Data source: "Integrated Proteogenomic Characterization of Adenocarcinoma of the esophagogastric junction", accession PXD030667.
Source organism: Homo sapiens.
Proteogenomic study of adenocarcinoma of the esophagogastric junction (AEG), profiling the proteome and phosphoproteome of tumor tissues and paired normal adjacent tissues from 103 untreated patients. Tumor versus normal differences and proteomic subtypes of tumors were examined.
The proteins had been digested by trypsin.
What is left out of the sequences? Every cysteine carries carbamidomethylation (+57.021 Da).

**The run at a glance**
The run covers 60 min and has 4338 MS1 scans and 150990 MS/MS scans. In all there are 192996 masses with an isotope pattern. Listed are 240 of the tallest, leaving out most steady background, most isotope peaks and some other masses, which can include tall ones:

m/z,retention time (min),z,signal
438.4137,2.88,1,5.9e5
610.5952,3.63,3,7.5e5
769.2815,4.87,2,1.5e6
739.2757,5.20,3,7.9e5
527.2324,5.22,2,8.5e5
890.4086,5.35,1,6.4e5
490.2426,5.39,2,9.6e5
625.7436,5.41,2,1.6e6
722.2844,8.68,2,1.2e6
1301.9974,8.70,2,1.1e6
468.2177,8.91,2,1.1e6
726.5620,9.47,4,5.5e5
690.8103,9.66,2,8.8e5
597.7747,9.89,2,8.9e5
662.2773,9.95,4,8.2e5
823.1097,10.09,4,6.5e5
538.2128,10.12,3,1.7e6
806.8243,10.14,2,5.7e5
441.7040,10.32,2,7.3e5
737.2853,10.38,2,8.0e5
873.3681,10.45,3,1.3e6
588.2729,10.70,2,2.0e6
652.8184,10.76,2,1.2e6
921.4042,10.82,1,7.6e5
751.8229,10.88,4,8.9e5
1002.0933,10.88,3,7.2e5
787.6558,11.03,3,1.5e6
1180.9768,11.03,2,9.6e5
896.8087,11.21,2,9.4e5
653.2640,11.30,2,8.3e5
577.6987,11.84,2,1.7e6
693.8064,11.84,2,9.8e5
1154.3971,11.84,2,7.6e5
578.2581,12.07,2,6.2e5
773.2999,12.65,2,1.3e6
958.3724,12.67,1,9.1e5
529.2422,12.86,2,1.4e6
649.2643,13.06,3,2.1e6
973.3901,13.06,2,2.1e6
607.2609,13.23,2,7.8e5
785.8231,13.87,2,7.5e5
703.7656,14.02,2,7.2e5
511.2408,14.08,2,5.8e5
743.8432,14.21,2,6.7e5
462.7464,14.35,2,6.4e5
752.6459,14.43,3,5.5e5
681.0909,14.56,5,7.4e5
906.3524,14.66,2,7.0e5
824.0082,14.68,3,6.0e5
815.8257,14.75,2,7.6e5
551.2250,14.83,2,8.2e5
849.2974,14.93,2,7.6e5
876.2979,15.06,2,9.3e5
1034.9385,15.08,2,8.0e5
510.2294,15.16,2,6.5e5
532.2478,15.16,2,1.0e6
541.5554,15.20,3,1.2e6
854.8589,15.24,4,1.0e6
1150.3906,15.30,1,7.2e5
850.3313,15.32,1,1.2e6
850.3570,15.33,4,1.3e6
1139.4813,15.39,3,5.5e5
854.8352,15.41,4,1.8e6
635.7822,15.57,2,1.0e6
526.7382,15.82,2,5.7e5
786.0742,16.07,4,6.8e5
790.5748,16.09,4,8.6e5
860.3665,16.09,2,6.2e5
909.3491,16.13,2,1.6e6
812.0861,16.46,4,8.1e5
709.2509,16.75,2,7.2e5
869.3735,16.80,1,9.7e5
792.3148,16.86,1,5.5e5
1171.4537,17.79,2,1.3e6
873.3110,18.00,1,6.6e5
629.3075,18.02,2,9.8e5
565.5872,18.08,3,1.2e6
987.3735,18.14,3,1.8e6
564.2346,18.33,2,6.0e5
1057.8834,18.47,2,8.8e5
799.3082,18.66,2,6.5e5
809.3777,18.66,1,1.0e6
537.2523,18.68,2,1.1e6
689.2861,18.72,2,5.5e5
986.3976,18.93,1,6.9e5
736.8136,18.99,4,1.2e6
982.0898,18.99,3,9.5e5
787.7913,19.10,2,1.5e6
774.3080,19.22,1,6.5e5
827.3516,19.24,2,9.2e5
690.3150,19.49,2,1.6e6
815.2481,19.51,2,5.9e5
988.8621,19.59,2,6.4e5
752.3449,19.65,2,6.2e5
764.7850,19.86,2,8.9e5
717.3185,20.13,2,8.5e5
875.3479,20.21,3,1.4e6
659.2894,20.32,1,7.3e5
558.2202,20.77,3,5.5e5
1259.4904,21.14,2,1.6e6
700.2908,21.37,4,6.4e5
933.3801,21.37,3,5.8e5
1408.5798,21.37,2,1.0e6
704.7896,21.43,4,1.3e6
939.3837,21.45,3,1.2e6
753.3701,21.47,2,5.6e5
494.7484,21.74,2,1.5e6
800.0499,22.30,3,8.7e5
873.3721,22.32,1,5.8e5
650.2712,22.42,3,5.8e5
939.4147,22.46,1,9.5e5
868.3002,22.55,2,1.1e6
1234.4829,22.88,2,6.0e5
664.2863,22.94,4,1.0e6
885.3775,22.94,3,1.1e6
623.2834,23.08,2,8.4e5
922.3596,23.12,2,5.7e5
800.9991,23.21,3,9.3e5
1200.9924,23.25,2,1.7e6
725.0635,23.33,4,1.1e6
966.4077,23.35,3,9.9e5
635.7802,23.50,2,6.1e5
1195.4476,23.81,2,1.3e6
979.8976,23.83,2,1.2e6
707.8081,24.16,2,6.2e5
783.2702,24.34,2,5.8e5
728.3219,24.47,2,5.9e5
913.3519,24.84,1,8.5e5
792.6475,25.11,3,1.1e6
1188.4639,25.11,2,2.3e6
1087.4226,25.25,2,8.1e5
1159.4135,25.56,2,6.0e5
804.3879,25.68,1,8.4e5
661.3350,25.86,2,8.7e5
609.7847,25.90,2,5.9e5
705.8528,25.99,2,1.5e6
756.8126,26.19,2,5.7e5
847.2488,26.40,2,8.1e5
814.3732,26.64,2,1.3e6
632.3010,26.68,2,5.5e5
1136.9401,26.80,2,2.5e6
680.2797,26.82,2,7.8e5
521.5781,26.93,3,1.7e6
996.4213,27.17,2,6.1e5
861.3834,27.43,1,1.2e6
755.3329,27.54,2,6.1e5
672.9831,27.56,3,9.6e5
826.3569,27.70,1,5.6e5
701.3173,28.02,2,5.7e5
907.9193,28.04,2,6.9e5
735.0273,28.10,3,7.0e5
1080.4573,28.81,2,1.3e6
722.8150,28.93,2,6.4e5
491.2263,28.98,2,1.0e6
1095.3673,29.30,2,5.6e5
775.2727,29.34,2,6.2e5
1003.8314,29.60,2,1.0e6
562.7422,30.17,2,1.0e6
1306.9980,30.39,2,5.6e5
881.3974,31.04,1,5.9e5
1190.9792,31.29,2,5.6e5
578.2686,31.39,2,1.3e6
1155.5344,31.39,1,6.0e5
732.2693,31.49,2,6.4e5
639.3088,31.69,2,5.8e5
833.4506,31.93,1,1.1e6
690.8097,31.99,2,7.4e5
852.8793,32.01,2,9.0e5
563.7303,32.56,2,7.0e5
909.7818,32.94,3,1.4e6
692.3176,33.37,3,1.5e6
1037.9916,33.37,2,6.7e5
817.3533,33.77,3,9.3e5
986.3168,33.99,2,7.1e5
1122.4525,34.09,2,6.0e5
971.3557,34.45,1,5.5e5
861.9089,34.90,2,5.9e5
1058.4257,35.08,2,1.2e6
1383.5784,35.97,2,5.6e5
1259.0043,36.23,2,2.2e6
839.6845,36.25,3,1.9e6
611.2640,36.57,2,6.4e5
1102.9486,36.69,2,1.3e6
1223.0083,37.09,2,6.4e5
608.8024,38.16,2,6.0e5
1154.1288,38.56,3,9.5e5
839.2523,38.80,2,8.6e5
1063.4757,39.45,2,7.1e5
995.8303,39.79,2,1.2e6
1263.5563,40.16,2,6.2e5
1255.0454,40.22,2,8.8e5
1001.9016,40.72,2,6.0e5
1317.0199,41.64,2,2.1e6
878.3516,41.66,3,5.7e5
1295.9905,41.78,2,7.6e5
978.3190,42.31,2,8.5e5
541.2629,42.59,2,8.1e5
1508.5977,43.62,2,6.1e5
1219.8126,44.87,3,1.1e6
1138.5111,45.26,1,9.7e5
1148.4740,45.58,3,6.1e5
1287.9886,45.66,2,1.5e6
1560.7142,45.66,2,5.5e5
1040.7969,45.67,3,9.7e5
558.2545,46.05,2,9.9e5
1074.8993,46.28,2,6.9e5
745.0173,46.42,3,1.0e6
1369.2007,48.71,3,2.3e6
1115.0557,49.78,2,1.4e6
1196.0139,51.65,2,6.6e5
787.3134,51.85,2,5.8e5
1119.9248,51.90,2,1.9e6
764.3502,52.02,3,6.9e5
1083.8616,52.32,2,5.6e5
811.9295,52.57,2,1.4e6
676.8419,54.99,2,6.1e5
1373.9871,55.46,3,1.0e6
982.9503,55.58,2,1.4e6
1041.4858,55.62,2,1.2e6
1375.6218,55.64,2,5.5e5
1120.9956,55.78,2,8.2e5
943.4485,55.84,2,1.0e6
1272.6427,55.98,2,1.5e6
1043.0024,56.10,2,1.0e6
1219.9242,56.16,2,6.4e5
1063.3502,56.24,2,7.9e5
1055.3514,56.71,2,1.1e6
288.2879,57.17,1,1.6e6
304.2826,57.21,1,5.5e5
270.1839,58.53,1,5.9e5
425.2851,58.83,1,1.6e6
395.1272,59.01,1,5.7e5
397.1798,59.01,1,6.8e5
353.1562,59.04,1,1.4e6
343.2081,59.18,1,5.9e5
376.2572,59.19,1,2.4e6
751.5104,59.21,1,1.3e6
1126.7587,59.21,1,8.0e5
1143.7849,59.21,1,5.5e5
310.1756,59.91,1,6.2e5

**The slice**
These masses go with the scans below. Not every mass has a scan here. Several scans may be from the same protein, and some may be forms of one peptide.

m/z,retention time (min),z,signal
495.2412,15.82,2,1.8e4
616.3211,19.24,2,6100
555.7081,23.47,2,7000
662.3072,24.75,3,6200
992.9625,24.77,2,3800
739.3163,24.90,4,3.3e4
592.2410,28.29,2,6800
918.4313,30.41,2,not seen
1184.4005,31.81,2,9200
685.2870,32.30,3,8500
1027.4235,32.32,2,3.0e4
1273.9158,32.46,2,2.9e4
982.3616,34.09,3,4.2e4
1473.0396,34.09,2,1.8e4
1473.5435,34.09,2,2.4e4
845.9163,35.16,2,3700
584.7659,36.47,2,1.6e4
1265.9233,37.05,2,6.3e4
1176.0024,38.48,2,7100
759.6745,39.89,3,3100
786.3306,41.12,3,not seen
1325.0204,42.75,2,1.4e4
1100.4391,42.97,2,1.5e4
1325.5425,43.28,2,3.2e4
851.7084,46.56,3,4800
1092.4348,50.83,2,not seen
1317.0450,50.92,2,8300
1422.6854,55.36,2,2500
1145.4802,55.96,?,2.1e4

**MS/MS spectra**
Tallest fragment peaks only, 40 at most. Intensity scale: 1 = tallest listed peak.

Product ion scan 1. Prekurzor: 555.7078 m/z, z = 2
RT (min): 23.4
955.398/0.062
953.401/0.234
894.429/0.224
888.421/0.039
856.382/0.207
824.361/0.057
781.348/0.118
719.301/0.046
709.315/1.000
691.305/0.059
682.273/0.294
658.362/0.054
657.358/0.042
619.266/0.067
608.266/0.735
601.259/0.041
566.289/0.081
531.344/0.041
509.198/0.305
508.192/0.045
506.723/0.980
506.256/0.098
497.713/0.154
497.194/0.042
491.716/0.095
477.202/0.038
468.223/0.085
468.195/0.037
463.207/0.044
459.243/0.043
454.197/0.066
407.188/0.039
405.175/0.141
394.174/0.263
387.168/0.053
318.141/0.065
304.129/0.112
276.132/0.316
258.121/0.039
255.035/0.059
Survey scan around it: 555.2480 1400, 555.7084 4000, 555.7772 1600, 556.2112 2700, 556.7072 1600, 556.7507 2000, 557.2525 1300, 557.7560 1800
Sequence: SS(+79.97)FTVDCSK (80%); else S(+79.97)SFTVDCSK (20%)
Same sequence; the site is what is uncertain.
Ions assigned for the first candidate: y6 (709.315), p-H3PO4++ (506.723), y5 (608.266), y4 (509.198), y3 (394.174), y7 (856.382), b4-H3PO4 (405.175), b3-H3PO4 (304.129), b6-H3PO4 (619.266), y6-H2O (691.305), b2 (255.035), y8-H3PO4++ (463.207)

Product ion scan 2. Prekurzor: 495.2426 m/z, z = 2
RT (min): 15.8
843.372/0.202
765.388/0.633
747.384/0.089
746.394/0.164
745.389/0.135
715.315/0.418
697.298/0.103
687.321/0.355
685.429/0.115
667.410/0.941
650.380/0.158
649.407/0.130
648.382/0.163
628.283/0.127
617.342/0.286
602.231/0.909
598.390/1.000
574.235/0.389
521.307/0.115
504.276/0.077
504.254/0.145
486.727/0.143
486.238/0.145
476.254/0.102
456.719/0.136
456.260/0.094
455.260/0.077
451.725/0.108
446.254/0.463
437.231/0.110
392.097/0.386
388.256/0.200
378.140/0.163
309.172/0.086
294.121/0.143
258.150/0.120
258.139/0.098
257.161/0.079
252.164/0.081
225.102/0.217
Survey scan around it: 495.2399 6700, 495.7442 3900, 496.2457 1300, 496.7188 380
Sequence: SHS(+79.97)PLLQK (99%)
Ions assigned: y5 (598.390), y6-H3PO4 (667.410), b5 (602.231), y6 (765.388), p-H3PO4++ (446.254), b6 (715.315), a5 (574.235), b3 (392.097), a6 (687.321), b6-H3PO4 (617.342), b7 (843.372), y3 (388.256), int S(+79.97)PL (378.140), p-H2O++ (486.238), b5-H3PO4 (504.254), b3-H3PO4 (294.121), p-NH3++ (486.727), b7-H3PO4 (745.389), y7++ (451.725), b6-H2O (697.298), y6-H2O (747.384), b6-H3PO4++ (309.172), y2-H2O (257.161)

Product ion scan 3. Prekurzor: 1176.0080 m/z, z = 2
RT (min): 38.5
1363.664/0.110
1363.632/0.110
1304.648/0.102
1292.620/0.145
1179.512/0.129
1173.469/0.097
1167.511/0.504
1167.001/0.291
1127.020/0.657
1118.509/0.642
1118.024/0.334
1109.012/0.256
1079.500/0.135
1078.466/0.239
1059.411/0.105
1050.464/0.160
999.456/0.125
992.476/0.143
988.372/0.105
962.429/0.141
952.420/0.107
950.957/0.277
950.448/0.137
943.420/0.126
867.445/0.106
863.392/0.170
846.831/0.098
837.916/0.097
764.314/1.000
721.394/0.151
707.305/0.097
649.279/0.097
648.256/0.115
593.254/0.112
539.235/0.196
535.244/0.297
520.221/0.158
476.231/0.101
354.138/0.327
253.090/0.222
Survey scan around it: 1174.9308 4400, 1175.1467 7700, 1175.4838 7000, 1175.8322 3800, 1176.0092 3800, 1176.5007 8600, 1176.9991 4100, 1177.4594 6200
Sequence: DHTPS(+79.97)QELALTQSVGGDSSADR (98%)
Ions assigned: y8 (764.314), p-H3PO4++ (1127.020), y21++ (1118.509), p-NH3++ (1167.511), b3 (354.138), y5 (535.244), p-H2O++ (1167.001), y19-H3PO4++ 13C (950.957), y11 (1078.466), b2 (253.090), y9 (863.392), b5-H3PO4 (520.221), y13 (1292.620), y19-H3PO4++ (950.448), y12 (1179.512), b18-H2O++ (943.420), y19++ (999.456), y14 (1363.632), b18++ (952.420), b8 (988.372), b9 (1059.411), y7 (707.305)

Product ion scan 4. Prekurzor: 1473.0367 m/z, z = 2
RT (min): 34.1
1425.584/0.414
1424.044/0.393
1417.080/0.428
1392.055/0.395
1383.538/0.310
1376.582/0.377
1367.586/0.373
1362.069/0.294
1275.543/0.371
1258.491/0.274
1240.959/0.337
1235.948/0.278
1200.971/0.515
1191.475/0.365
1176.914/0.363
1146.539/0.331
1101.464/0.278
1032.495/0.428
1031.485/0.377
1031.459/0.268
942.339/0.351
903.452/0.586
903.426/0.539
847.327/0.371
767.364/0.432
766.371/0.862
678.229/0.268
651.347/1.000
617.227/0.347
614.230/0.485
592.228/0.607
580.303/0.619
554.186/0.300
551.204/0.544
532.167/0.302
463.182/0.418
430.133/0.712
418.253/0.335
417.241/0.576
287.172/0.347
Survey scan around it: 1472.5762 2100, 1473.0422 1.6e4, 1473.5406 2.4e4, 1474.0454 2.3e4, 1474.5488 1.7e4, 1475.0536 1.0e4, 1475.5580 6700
Sequence: EGM(+15.99)NPSYDEYADS(+79.97)DEDQHDAYLER (70%); else EGM(+15.99)NPS(+79.97)YDEYADSDEDQHDAYLER (15%)
Same sequence; the site is what is uncertain.
Ions assigned for the first candidate: y5 (651.347), y6 (766.371), b4-H2O (430.133), y4 (580.303), y3 (417.241), y7 (903.426), b6-H2O (614.230), y8 13C (1032.495), int PSYD (463.182), p-H3PO4++ (1424.044), y8 (1031.485), y10 (1275.543), y20-NH3++ (1240.959), y9 (1146.539)

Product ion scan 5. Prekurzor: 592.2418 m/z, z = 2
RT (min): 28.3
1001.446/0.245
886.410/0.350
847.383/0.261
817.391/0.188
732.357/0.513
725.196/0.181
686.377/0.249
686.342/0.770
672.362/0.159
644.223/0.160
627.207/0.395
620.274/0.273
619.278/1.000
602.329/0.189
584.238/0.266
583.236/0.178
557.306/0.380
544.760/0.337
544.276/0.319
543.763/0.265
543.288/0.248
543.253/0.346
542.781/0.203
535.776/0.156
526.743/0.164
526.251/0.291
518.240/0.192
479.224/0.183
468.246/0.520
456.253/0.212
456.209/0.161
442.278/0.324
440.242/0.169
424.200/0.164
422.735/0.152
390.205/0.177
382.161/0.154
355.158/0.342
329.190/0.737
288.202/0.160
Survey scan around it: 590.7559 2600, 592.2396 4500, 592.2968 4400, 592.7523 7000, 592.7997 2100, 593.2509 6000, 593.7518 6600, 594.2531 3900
Sequence: QAS(+79.97)MEDIPGR (99%)
Ions assigned: y6 (686.342), y3 (329.190), y5 (557.306), y8-H3PO4 (886.410), p-H3PO4++ (543.253), y4 (442.278), y7 (817.391), y9-H3PO4++ (479.224), b6-NH3 (725.196), p-H2O++ (583.236), b6-H3PO4 (644.223)

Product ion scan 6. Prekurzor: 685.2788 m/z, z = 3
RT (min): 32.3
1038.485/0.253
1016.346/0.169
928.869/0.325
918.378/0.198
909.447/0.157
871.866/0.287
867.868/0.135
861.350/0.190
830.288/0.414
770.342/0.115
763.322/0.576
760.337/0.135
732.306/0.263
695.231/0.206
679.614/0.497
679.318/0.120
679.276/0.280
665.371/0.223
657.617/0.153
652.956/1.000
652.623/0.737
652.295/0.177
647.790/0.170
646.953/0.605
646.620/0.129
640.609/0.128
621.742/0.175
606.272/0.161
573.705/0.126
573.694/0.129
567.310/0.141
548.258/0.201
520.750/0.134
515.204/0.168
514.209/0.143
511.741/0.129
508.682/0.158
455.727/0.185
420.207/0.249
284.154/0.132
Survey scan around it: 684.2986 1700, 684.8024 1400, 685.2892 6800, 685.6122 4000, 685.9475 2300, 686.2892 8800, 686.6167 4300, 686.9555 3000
Sequence: PLFHAVDEEGES(+79.97)GGESEGK (85%)
Ions assigned: p-H3PO4+++ 13C (652.956), p-H3PO4+++ (652.623), p-NH3+++ (679.614), y8 (830.288), p-H2O+++ (679.276), y8-H3PO4 (732.306), b9 (1038.485), y4 (420.207), b6 (665.371), y13++ (695.231), b10++ (548.258), y10-H3PO4 (918.378), b16++ (861.350), y10 (1016.346), y6 (606.272), y10++ (508.682), b8 (909.447)

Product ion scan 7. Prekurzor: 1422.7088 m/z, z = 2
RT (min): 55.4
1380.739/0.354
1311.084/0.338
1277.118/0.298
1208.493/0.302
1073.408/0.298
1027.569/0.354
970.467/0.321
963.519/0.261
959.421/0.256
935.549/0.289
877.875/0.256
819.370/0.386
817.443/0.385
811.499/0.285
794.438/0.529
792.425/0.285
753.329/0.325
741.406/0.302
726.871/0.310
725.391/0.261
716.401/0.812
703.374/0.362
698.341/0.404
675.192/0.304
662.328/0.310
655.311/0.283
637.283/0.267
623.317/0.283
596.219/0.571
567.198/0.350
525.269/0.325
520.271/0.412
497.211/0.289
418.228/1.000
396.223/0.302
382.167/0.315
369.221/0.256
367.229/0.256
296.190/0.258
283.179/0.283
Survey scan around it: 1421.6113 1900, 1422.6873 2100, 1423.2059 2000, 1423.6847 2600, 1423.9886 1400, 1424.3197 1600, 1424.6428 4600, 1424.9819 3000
Sequence: ASVGPLQSGASPTPSISASASTLQLS(+79.97)PPR (60%)
Ions assigned: y3 (369.221)

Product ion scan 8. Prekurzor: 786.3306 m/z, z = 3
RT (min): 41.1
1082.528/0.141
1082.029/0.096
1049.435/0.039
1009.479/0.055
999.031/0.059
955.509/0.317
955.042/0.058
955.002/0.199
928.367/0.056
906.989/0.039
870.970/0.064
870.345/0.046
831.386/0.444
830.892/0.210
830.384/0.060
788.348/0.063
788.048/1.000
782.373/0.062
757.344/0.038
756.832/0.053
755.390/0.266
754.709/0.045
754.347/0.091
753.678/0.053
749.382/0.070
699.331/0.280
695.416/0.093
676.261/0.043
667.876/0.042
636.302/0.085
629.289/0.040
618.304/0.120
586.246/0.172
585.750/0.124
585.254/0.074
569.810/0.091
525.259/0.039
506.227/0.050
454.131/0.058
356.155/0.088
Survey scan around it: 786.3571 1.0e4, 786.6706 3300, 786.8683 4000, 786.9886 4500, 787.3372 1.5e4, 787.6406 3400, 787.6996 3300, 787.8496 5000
Sequence: VHSPSGALEECYVT(+79.97)EIDQDK (75%); else VHSPSGALEECY(+79.97)VTEIDQDK (10%)
Same sequence; the site is what is uncertain.
Ions assigned for the first candidate: y5 (618.304), b7 (636.302), b8 (749.382), y7-H3PO4 (830.384), y7 (928.367), p-H3PO4+++ (753.678), b14-H3PO4++ (756.832), b15++ (870.345)

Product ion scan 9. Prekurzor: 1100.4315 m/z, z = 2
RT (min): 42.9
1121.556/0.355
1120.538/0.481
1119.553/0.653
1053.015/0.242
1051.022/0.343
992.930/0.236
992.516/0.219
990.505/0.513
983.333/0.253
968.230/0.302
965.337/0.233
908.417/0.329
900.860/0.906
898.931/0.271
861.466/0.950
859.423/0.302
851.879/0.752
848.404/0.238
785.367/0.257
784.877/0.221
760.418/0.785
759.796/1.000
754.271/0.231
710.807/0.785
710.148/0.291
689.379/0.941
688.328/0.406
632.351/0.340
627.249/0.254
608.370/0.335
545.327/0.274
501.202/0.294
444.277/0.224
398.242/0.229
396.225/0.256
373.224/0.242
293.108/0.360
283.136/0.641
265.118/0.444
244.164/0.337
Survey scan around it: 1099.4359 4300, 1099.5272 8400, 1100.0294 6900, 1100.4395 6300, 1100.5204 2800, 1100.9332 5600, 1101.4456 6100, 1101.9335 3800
Sequence: EELM(+15.99)S(+79.97)S(+79.97)DLEETAGSTSIPK (99%)
Ions assigned: y9 (861.466), y7 (689.379), y8 (760.418), y11 (1119.553), y10 (990.505), y6 (632.351), y2 (244.164), b7 (968.230), b4-H2O (501.202), y5 (545.327), b8-H3PO4 (983.333), y4 (444.277)

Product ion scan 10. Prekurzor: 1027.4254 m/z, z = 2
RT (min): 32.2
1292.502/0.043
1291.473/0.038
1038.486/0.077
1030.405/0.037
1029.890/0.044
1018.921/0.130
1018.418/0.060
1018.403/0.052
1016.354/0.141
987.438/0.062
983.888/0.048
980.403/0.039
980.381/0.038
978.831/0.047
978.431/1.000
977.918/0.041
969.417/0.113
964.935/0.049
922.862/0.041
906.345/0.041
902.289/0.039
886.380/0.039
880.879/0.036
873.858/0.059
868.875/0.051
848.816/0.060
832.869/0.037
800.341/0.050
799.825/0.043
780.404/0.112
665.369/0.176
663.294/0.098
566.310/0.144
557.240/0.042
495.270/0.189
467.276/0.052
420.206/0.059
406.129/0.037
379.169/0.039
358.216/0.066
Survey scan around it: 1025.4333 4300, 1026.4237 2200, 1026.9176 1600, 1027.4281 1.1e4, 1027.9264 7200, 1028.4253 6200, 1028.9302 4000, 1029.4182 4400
The same neutral mass as scan 6, at another charge and at about the same time. The peaks in common include that scan's b6, b9, y4 and y10.
Sequence: PLFHAVDEEGES(+79.97)GGESEGK (90%)
Ions assigned: p-H3PO4++ (978.431), b4 (495.270), b6 (665.369), b5 (566.310), y10 (1016.354), p-NH3++ (1018.921), b7 (780.404), y7 (663.294), b9 (1038.486), b3 (358.216), p-H2O++ (1018.418), y16++ (848.816), y4 (420.206), a4 (467.276), y16-H3PO4++ (799.825), y13-H3PO4 (1291.473)

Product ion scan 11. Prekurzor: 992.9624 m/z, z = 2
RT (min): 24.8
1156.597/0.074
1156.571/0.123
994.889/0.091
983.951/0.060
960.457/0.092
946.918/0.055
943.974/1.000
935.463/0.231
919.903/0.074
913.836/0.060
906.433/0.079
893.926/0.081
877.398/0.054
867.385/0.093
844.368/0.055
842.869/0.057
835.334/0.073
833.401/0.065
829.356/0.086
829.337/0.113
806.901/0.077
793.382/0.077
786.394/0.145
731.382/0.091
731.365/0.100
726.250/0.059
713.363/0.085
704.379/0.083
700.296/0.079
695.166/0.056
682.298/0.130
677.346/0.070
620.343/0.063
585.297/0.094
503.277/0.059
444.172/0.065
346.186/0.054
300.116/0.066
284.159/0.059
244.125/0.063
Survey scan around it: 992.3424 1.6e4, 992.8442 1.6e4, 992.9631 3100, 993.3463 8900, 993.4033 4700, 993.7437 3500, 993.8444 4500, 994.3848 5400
Sequence: KFS(+79.97)KEEPVSSGPEEAVGK (90%)
Ions assigned: p-H3PO4++ (943.974), y8 (786.394), b5-H2O (682.298), b6-H3PO4 (731.365), y10 (960.457), b6 (829.356), b5 (700.296), y12 (1156.597), b17++ (919.903), p-H2O++ (983.951), int PVS (284.159), y5 (503.277)

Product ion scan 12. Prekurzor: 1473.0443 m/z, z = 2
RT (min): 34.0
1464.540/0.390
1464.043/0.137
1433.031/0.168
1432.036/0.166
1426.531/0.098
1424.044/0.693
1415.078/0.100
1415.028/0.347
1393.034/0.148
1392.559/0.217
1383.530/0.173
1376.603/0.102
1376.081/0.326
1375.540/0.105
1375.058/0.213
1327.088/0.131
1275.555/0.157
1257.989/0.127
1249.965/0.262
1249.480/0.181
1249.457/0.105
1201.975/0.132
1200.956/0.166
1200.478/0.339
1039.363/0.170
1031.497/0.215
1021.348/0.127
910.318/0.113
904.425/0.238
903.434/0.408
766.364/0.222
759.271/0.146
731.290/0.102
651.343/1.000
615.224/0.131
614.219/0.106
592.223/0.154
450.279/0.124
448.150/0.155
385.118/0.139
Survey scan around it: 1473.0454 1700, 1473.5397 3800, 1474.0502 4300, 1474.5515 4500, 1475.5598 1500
Sequence: EGM(+15.99)NPSYDEYADS(+79.97)DEDQHDAYLER (85%)
Ions assigned: y5 (651.343), p-H3PO4++ (1424.044), y7 (903.434), p-NH3++ (1464.540), y20-H3PO4++ (1200.478), y6 (766.364), y8 (1031.497), y20++ (1249.480), b9 (1039.363), y19++ (1200.956), y10 (1275.555), b4 (448.150), int PSYDE (592.223), p-H2O++ (1464.043), b9-H2O (1021.348), b8 (910.318), b6-H2O (614.219)

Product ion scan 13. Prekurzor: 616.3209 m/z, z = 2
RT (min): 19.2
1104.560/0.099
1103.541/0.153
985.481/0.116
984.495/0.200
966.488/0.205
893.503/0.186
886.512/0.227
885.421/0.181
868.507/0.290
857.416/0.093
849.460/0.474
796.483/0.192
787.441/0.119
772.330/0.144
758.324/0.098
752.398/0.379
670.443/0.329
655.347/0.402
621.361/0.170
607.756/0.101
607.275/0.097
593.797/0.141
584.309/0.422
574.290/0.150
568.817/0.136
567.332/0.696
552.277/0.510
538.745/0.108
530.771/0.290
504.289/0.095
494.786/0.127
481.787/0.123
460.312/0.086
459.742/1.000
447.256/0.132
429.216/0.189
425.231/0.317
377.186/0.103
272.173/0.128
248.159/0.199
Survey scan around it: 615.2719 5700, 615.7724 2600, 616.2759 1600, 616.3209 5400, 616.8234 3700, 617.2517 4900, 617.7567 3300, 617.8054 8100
Sequence: KHES(+79.97)PLLVTK (99%)
Ions assigned: p-H3PO4++ (567.332), y9++ (552.277), y6 (670.443), y8-H3PO4 (868.507), b8-H3PO4 (886.512), y8 (966.488), b8 (984.495), y2 (248.159), b7 (885.421), y9 (1103.541), b6 (772.330), b7-H3PO4 (787.441), y4 (460.312)

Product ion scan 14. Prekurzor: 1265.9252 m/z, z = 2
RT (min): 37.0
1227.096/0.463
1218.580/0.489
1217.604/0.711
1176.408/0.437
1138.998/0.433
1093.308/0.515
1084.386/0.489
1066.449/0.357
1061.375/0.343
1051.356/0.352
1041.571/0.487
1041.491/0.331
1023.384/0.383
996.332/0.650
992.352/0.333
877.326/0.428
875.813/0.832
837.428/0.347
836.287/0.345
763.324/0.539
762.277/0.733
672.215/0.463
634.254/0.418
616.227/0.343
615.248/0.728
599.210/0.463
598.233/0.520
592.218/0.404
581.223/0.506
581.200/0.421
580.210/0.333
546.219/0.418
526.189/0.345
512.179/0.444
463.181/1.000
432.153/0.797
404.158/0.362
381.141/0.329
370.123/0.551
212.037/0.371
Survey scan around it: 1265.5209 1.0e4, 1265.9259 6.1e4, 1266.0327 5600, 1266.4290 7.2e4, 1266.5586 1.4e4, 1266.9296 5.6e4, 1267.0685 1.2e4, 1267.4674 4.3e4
Sequence: EGMNPSYDEYADS(+79.97)DEDQHDAY (75%)
Ions assigned: int PSYD (463.181), b4 (432.153), b7-NH3 (762.277), y5-H2O (615.248), b6-H2O (598.233), b6-NH3 (599.210), b5-NH3 (512.179), y10-H3PO4 (1176.408), y7 (877.326), b9 (1023.384), a4 (404.158), y5-NH3 (616.227), y9-H3PO4 (1061.375), y8 (992.352)

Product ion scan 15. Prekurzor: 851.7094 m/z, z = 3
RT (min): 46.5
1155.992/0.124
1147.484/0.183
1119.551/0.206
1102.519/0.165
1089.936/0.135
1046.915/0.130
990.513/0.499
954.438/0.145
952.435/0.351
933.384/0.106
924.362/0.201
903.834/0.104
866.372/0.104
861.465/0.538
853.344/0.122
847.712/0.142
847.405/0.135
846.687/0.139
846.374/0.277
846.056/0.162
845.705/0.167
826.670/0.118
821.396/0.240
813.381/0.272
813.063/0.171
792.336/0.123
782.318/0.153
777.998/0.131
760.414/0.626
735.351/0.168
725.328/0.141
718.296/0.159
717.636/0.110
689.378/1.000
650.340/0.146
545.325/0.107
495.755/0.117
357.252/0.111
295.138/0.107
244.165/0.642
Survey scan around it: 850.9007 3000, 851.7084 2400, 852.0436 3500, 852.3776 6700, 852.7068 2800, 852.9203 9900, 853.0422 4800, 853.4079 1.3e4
Compared with scan 9, the neutral mass is about 353.26 Da heavier. The peaks in common include scan 9's y2, y5, y7, y8, y9, y10 and y11.
Sequence: SFSKEELMSS(+79.97)DLEETAGSTSIPK (65%); else SFSKEELMS(+79.97)SDLEETAGSTSIPK (25%)
Same sequence; the site is what is uncertain.
Ions assigned for the first candidate: y7 (689.378), y2 (244.165), y8 (760.414), y9 (861.465), y10 (990.513), b8 (952.435), b7 (821.396), y11 (1119.551), b16-NH3++ (924.362), p-H2O+++ (845.705), y11-NH3 (1102.519), b13++ (782.318), b20-H2O++ (1089.936), b19-NH3++ (1046.915), y15-H2O++ (792.336), y10++ (495.755), y3 (357.252), y5 (545.325)

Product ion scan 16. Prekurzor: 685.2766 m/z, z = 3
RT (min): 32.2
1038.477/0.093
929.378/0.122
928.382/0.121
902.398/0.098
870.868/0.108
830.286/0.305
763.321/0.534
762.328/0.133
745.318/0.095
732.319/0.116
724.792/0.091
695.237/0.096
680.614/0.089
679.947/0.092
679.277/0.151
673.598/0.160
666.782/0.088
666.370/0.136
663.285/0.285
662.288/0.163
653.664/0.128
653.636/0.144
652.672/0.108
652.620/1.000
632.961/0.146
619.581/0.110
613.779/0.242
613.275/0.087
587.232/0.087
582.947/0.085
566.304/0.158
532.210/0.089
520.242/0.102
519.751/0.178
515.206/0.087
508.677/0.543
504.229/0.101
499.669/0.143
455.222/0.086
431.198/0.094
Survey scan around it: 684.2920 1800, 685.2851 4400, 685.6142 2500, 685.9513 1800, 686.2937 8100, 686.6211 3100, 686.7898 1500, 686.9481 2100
Same precursor as scan 6 and at about the same time. The peaks in common include that scan's b9, y8, y10++ and y13++.
Sequence: PLFHAVDEEGES(+79.97)GGESEGK (65%); else PLFHAVDEEGESGGES(+79.97)EGK (5%)
Same sequence; the site is what is uncertain.
Ions assigned for the first candidate: p-H3PO4+++ (652.620), y10++ (508.677), y8 (830.286), y7 (663.285), b9++ (519.751), b5 (566.304), p-H2O+++ (679.277), y10-H2O++ (499.669), y8-H3PO4 (732.319), y13++ (695.237), b9 (1038.477), b13++ (724.792), y5-NH3 (532.210), b8++ (455.222)

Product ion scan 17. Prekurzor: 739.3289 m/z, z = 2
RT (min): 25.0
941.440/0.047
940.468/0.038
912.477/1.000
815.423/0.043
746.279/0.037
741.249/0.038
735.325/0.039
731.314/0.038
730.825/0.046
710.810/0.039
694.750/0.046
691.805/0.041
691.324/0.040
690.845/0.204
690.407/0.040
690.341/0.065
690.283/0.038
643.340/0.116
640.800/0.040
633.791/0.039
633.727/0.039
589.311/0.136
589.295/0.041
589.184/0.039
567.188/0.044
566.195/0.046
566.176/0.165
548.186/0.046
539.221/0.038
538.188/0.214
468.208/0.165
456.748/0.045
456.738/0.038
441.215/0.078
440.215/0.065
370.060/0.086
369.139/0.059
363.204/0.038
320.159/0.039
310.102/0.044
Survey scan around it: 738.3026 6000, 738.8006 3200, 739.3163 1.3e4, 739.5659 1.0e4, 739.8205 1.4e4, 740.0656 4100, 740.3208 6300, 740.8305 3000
Sequence: SDS(+79.97)PVPTAPTSGGPK (75%)
Ions assigned: y10 (912.477), a5 (538.188), b5-H3PO4 (468.208), y13-H3PO4++ (589.311), y7 (643.340), b3 (370.060), p-H3PO4++ (690.341), b4-H3PO4 (369.139), b5-H2O (548.186), p-NH3++ (730.825), b5 (566.195), y9 (815.423), y10++ (456.738), b7-H2O (746.279)

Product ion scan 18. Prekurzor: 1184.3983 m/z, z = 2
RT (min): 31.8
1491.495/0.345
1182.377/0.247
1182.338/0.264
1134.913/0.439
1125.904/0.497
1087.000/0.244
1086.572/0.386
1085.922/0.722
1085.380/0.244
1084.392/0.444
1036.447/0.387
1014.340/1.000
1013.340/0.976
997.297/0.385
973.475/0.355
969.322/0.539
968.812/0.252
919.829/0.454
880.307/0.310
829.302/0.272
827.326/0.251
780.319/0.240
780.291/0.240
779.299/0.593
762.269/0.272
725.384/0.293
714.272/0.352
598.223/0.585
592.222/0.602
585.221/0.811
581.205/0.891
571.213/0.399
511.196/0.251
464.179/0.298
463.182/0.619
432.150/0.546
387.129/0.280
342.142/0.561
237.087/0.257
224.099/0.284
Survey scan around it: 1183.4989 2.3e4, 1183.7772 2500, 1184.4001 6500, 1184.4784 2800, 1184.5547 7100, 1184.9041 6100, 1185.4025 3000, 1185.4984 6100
Sequence: EGMNPSYDEYADS(+79.97)DEDQHDA (90%)
Ions assigned: y9-H3PO4 13C (1014.340), y9-H3PO4 (1013.340), y5 (585.221), int PSYD (463.182), int PSYDE (592.222), b7 (779.299), b6-H2O (598.223), y3 (342.142), b4 (432.150), y16++ 13C (969.322), y16-H3PO4++ (919.829), y10-H3PO4 (1084.392), y6 (714.272), y13-H3PO4 (1491.495), b7-NH3 (762.269), y7 (829.302), y16++ (968.812), b5-H2O (511.196), y10 (1182.377)

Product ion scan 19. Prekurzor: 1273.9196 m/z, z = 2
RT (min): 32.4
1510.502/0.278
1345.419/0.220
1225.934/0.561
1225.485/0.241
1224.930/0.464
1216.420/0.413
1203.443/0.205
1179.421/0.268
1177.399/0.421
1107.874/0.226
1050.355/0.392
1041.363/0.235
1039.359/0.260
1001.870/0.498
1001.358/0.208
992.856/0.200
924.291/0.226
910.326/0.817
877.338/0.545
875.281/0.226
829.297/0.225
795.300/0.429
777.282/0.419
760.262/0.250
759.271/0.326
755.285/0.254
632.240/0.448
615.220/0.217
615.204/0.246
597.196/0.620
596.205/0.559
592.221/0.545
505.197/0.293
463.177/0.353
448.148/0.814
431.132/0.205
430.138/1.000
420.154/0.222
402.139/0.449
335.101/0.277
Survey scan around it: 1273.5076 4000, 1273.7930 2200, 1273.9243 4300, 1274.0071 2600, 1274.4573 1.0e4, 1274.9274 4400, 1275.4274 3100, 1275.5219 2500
Against scan 12, this peptide measures about 398.25 Da lighter. The peaks in common include that scan's b4, b8 and b9. Moved by the same mass, divided by the ion's charge: that scan's y7 to 505.197 (y4 here), y20++ to 1050.355 (y17++ here).
Sequence: EGM(+15.99)NPSYDEYADS(+79.97)DEDQHDAY (85%)
Ions assigned: b4-H2O (430.138), b8 (910.326), b4 (448.148), int PSYDE (592.221), y7 (877.338), p-H3PO4++ (1224.930), b6 (632.240), b7 (795.300), b7-H2O (777.282), y17++ (1050.355), y4 (505.197), b9 (1039.359), int PSYDEY (755.285), b6-NH3 (615.204), b18-H3PO4++ (1041.363), a4 (420.154), y11 (1345.419), y17-H3PO4++ (1001.358)

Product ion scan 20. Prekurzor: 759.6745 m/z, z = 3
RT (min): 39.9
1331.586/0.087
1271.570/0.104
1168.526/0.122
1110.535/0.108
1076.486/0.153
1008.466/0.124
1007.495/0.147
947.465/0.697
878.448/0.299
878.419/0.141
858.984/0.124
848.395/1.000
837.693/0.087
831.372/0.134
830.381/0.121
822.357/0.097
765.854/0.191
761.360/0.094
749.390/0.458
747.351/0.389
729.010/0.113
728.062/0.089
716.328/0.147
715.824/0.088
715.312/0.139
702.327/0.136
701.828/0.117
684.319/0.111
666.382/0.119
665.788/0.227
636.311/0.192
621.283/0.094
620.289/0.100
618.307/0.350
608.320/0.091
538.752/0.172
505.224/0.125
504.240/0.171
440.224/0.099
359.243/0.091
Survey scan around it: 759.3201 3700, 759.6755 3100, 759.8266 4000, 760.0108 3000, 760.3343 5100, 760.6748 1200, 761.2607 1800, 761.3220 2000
Sequence: VHSPSGALEECYVTEIDQDK (99%)
Ions assigned: y7 (848.395), y8 (947.465), b8 (749.390), y6 (747.351), y5 (618.307), b9 (878.448), b12++ (665.788), b7 (636.311), b14++ (765.854), b10++ (504.240), b10 (1007.495), b13++ (715.312), y7-NH3 (831.372), y4 (505.224), b18++ (1008.466), b15++ (830.381), y9 (1110.535)

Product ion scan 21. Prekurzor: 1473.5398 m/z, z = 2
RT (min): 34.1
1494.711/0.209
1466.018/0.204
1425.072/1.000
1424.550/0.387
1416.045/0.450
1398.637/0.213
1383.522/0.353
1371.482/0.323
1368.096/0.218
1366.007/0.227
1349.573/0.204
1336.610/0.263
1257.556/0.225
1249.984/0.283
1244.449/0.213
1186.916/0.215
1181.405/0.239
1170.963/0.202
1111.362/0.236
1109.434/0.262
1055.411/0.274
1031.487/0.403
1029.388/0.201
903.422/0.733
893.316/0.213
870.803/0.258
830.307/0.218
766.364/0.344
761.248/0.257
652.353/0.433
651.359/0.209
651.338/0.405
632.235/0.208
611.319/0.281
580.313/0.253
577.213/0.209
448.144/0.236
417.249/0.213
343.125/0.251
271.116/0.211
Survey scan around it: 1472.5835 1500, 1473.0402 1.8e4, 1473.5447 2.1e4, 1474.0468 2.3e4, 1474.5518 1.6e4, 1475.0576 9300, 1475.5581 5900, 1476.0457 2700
Sequence: EGM(+15.99)NPSYDEYADS(+79.97)DEDQHDAYLER at M+1 (80%); else EGM(+15.99)NPS(+79.97)YDEYADSDEDQHDAYLER at M+1 (5%)
Same sequence; the site is what is uncertain.
Ions assigned for the first candidate: y7 (903.422), y5 (651.338), y8 (1031.487), y6 (766.364), b12-NH3 (1371.482), y4 (580.313), b4 (448.144), y10-H2O (1257.556), y3 (417.249), b6 (632.235)

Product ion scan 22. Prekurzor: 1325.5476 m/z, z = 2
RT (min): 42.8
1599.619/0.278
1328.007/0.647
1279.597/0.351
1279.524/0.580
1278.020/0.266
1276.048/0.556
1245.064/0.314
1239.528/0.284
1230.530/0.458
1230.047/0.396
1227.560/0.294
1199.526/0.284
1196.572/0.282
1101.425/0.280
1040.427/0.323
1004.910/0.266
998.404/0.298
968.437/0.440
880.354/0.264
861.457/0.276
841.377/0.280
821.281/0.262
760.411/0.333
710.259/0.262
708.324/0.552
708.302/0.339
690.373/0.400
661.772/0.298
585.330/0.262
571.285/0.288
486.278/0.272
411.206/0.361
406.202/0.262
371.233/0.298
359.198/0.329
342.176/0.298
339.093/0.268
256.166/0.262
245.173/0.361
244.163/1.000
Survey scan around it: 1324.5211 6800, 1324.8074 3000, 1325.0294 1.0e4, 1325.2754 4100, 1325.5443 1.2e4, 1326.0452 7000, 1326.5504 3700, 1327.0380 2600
Sequence: SFSKEELM(+15.99)SS(+79.97)DLEET(+79.97)AGSTSIPK at M+1 (25%); else SFSKEELM(+15.99)S(+79.97)S(+79.97)DLEETAGSTSIPK at M+1 (10%); else SFSKEELM(+15.99)S(+79.97)SDLEET(+79.97)AGSTSIPK at M+1 (10%)
Same sequence; the site is what is uncertain.
Ions assigned for the first candidate: y2 (244.163), p-H3PO4++ (1276.048), b6 (708.324), b8 (968.437), y8 (760.411), y11 (1199.526), b11-H3PO4 (1239.528)

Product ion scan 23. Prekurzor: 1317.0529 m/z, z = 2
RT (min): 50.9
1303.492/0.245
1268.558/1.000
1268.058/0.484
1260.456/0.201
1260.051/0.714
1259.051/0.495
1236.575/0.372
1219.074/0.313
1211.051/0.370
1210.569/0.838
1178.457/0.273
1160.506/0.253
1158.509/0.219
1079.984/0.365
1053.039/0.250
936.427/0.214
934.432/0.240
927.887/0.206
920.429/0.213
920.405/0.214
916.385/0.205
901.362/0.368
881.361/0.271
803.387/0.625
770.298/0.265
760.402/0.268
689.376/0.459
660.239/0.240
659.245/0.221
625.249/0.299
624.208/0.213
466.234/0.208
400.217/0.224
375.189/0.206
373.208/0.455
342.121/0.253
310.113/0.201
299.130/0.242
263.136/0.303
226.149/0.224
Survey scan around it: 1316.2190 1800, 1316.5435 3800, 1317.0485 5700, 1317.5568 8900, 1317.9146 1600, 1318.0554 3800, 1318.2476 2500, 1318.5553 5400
Sequence: S(+79.97)FSKEELMS(+79.97)SDLEETAGSTSIPK (30%); else S(+79.97)FSKEELMSS(+79.97)DLEETAGSTSIPK (25%)
Same sequence; the site is what is uncertain.
Ions assigned for the first candidate: p-H3PO4++ 13C (1268.558), b7-H3PO4 (803.387), p-H3PO4++ (1268.058), y7 (689.376), b7 (901.362), b11-H3PO4 (1303.492), b8-H3PO4 (934.432), b5 (659.245)

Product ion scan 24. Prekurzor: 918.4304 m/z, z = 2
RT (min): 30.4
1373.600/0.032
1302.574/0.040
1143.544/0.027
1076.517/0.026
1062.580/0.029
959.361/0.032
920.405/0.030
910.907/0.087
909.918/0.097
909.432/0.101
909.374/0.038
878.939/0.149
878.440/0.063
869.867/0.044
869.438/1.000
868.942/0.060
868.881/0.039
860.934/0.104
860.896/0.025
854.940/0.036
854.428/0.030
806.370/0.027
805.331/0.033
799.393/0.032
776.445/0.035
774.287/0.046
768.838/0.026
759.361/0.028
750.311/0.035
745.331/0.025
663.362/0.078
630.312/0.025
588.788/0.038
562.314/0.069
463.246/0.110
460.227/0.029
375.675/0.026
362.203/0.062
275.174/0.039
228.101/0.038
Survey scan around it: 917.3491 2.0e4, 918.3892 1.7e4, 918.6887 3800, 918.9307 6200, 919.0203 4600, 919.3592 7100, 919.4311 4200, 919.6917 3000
Sequence: RSS(+79.97)FSEGQTLTVTSGAK (45%); else RS(+79.97)SFSEGQTLTVTSGAK (40%); else RSSFS(+79.97)EGQTLTVTSGAK (15%)
Same sequence; the site is what is uncertain.
Ions assigned for the first candidate: p-H3PO4++ (869.438), y5 (463.246), p-H2O++ (909.432), p-NH3++ (909.918), y7 (663.362), y6 (562.314), y4 (362.203), b6 (774.287), y3 (275.174), b11-H3PO4++ (588.788), y8 (776.445), b12 (1373.600), b8 (959.361), y11 (1062.580), b4-H3PO4 (460.227)

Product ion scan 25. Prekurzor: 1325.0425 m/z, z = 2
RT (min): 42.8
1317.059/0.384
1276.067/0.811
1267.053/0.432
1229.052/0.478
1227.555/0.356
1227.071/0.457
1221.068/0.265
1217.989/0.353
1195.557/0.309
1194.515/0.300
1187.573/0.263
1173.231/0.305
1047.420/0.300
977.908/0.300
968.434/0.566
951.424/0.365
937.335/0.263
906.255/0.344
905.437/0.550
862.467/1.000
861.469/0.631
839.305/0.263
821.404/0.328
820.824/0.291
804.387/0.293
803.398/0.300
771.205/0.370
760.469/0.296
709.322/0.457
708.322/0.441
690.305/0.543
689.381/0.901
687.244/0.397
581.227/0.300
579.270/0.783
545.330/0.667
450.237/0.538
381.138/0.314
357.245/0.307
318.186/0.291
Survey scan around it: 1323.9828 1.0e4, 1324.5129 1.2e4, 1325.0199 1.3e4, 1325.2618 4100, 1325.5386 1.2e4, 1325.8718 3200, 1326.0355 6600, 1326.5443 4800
Against scan 9, this peptide measures about 449.22 Da heavier. Shared peaks include that scan's y5, y7 and y9.
Sequence: SFSKEELM(+15.99)S(+79.97)S(+79.97)DLEETAGSTSIPK (90%)
Ions assigned: y7 (689.381), p-H3PO4++ (1276.067), b5 (579.270), y5 (545.330), y9 (861.469), b8 (968.434), b6-H2O (690.305), b4 (450.237), b6 (708.322), b8-NH3 (951.424), b7 (821.404), y3 (357.245), b7-H2O (803.398), b7-NH3 (804.387)

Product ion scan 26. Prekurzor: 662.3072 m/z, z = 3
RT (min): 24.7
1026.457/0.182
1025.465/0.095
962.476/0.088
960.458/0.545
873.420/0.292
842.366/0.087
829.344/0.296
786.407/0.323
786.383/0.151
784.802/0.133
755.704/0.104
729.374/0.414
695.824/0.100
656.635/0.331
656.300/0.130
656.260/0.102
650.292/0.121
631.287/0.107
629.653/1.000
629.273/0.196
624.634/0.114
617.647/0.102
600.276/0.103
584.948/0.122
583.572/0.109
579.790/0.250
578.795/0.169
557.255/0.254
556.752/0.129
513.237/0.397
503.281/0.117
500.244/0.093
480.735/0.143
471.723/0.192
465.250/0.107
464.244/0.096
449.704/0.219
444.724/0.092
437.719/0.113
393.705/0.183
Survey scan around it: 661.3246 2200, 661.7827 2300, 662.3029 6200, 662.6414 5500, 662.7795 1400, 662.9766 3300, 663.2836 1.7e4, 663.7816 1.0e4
Same neutral mass as scan 11, in a different charge state and at about the same time. The peaks in common include scan 11's b6, y5, y8 and y10.
Sequence: KFS(+79.97)KEEPVSSGPEEAVGK (90%)
Ions assigned: p-H3PO4+++ (629.653), y10 (960.458), y7 (729.374), b8++ (513.237), p-NH3+++ (656.635), y8 (786.407), b6 (829.344), y9 (873.420), b11-H3PO4++ (579.790), y10-H2O++ (471.723), y8++ (393.705), y12++ (578.795), y10++ (480.735), p-H2O+++ (656.300), b9++ (556.752), y5 (503.281), b10++ (600.276), b8-H3PO4++ (464.244), b8 (1025.465)

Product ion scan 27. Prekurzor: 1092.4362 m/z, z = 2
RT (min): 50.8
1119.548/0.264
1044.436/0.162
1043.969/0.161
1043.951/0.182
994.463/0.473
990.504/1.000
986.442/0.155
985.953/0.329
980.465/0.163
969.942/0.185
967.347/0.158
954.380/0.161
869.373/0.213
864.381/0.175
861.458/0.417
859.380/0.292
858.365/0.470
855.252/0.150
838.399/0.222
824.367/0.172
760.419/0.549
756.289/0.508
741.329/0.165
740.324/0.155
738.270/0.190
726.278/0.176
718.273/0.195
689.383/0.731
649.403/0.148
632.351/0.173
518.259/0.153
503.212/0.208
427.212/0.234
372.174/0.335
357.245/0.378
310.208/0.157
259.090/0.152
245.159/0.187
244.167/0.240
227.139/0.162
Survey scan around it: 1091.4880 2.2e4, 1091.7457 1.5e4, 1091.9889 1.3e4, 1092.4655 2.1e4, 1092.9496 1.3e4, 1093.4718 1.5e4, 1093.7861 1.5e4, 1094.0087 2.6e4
Against scan 9, the neutral mass is about 15.99 Da lighter. Shared peaks include that scan's y2, y6, y7, y8, y9, y10 and y11.
Sequence: EELMS(+79.97)S(+79.97)DLEETAGSTSIPK (99%)
Ions assigned: y10 (990.504), y7 (689.383), y8 (760.419), y9 (861.458), y3 (357.245), b3 (372.174), y11 (1119.548), y2 (244.167), b4 (503.212), y6 (632.351), y2-NH3 (227.139), y17-H2O++ (954.380), b8-H3PO4 (967.347), b2 (259.090)

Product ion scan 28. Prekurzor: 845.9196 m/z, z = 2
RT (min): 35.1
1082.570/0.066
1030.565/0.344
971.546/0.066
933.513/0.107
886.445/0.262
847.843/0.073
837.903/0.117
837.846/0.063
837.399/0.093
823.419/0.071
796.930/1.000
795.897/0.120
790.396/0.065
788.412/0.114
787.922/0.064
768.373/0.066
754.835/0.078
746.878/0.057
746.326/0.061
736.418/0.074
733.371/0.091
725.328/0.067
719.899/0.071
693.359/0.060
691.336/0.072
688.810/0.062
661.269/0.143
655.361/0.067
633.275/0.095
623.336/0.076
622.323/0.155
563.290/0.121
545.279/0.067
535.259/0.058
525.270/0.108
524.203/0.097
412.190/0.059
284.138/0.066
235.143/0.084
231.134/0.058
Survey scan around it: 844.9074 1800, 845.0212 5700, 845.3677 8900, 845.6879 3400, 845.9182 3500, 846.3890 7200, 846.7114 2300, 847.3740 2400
Sequence: IKS(+79.97)DHPGISITDLSK (90%)
Ions assigned: p-H3PO4++ (796.930), y10 (1030.565), b5 (661.269), b5-H3PO4 (563.290), p-NH3++ 13C (837.903), y9 (933.513), b4 (524.203), p-NH3++ (837.399), y13++ (725.328), y5-H2O (545.279)

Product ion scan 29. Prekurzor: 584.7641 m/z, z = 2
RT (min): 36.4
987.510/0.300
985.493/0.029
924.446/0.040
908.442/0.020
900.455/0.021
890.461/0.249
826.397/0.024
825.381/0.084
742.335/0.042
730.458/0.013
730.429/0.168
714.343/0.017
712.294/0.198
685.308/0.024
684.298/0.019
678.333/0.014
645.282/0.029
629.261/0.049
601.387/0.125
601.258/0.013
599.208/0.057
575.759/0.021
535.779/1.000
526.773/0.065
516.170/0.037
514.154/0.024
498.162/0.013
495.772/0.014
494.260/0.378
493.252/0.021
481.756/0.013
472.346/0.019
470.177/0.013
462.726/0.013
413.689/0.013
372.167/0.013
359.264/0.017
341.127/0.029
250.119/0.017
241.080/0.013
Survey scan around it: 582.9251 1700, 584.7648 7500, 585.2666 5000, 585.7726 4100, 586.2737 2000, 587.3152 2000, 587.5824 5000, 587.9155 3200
Sequence: T(+79.97)PCEEILVK (99%)
Ions assigned: p-H3PO4++ (535.779), y8++ (494.260), y8 (987.510), y7 (890.461), b6-H3PO4 (712.294), y6 (730.429), y5 (601.387), b7-H3PO4 (825.381), b5-H3PO4 (599.208), int PCEEIL (742.335), b8-H3PO4 (924.446), int PCEE (516.170), b3-H3PO4 (341.127), p-H2O++ (575.759), y4 (472.346), y3 (359.264)

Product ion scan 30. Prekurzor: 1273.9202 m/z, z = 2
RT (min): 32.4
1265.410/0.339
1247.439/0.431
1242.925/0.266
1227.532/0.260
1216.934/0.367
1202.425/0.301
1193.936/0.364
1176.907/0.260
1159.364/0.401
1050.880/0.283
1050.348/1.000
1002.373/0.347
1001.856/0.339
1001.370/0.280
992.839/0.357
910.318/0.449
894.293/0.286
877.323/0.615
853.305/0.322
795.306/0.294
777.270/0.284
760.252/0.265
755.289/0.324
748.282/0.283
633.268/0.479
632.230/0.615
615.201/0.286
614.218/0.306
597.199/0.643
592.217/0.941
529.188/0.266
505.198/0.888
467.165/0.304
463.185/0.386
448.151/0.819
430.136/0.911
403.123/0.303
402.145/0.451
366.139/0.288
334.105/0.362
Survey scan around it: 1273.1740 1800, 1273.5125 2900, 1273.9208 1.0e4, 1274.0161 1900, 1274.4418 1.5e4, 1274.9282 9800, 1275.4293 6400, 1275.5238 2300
The same precursor as scan 19 and at about the same time. The peaks in common include that scan's b4, b6, b7, b8, y4, y7 and y17++.
Sequence: EGM(+15.99)NPSYDEYADS(+79.97)DEDQHDAY (99%)
Ions assigned: y17++ (1050.348), b4-H2O (430.136), y4 (505.198), b4 (448.151), b6 (632.230), y7 (877.323), y5 (633.268), b8 (910.318), y11-H3PO4 (1247.439), y9 (1159.364), b3 (334.105), y16-H2O++ (992.839), p-NH3++ (1265.410), int PSYDEY (755.289), b6-H2O (614.218), b10 (1202.425), b7 (795.306), b6-NH3 (615.201), b7-H2O (777.270), y6 (748.282), y17-H3PO4++ (1001.370)

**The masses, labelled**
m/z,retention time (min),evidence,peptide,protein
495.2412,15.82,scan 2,SHS(+79.97)PLLQK,SLC9A4
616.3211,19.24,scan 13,KHES(+79.97)PLLVTK,RUBCN
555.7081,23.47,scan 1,SS(+79.97)FTVDCSK (site uncertain),FLNA
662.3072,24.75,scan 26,KFS(+79.97)KEEPVSSGPEEAVGK,NOP56
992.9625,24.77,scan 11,KFS(+79.97)KEEPVSSGPEEAVGK,NOP56
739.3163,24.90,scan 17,SDS(+79.97)PVPTAPTSGGPK (uncertain),"METTL3, if the peptide is right"
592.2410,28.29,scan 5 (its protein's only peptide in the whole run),QAS(+79.97)MEDIPGR,LXN (rests on one peptide)
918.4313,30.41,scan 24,RSS(+79.97)FSEGQTLTVTSGAK (site uncertain),RUBCN
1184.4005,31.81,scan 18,EGMNPSYDEYADS(+79.97)DEDQHDA,SSRP1
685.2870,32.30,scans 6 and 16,PLFHAVDEEGES(+79.97)GGESEGK,SLC9A4
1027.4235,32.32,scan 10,PLFHAVDEEGES(+79.97)GGESEGK,SLC9A4
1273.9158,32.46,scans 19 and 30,EGM(+15.99)NPSYDEYADS(+79.97)DEDQHDAY,SSRP1
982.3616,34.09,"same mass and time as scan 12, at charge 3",EGM(+15.99)NPSYDEYADS(+79.97)DEDQHDAYLER,SSRP1
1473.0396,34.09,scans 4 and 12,EGM(+15.99)NPSYDEYADS(+79.97)DEDQHDAYLER,SSRP1
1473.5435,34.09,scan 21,EGM(+15.99)NPSYDEYADS(+79.97)DEDQHDAYLER at M+1 (site uncertain),SSRP1
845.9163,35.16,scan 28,IKS(+79.97)DHPGISITDLSK,SSRP1
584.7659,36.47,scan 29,T(+79.97)PCEEILVK,FLNA
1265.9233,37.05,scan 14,EGMNPSYDEYADS(+79.97)DEDQHDAY (uncertain),"SSRP1, if the peptide is right"
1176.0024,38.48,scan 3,DHTPS(+79.97)QELALTQSVGGDSSADR,METTL3
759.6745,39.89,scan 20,VHSPSGALEECYVTEIDQDK,FLNA
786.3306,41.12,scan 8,VHSPSGALEECYVT(+79.97)EIDQDK (site uncertain),FLNA
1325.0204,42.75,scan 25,SFSKEELM(+15.99)S(+79.97)S(+79.97)DLEETAGSTSIPK,NOP56
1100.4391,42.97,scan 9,EELM(+15.99)S(+79.97)S(+79.97)DLEETAGSTSIPK,NOP56
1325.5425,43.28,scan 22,SFSKEELM(+15.99)SS(+79.97)DLEET(+79.97)AGSTSIPK at M+1 (only a guess),"NOP56, if the peptide is right"
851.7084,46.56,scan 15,SFSKEELMSS(+79.97)DLEETAGSTSIPK (site uncertain),NOP56
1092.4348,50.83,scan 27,EELMS(+79.97)S(+79.97)DLEETAGSTSIPK,NOP56
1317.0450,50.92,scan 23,S(+79.97)FSKEELMS(+79.97)SDLEETAGSTSIPK (only a guess),"NOP56, if the peptide is right"
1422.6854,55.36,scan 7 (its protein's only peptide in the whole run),ASVGPLQSGASPTPSISASASTLQLS(+79.97)PPR (uncertain),"ZNF280D, if the peptide is right (rests on one peptide)"
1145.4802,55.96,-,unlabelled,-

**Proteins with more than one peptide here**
- Scans 1, 8, 20 and 29: 3 peptides of Filamin-A (FLNA, P21333). These scans cover residues 2368-2387, 2576-2584 and 2599-2607 of its 2647 residues.
- Scans 2, 6 and 10: 2 peptides of Sodium/hydrogen exchanger 4 (SLC9A4, Q6AI14). These scans cover residues 749-767 and 790-797 of its 798 residues. Scan 16 may belong here too.
- Scans 9, 11, 15, 25, 26 and 27: 3 peptides of Nucleolar protein 56 (NOP56, O00567). These scans cover residues 511-533 and 561-578 of its 594 residues. Scans 22 and 23 may belong here too.
- Scans 12, 18, 19, 21, 28 and 30: 4 peptides of FACT complex subunit SSRP1 (SSRP1, Q08945). These scans cover residues 432-455 and 565-579 of its 709 residues. Scans 4 and 14 may belong here too.
- Scans 13 and 24: 2 peptides of Run domain Beclin-1-interacting and cysteine-rich domain-containing protein (RUBCN, Q92622). These scans cover residues 194-203 and 386-402 of its 972 residues.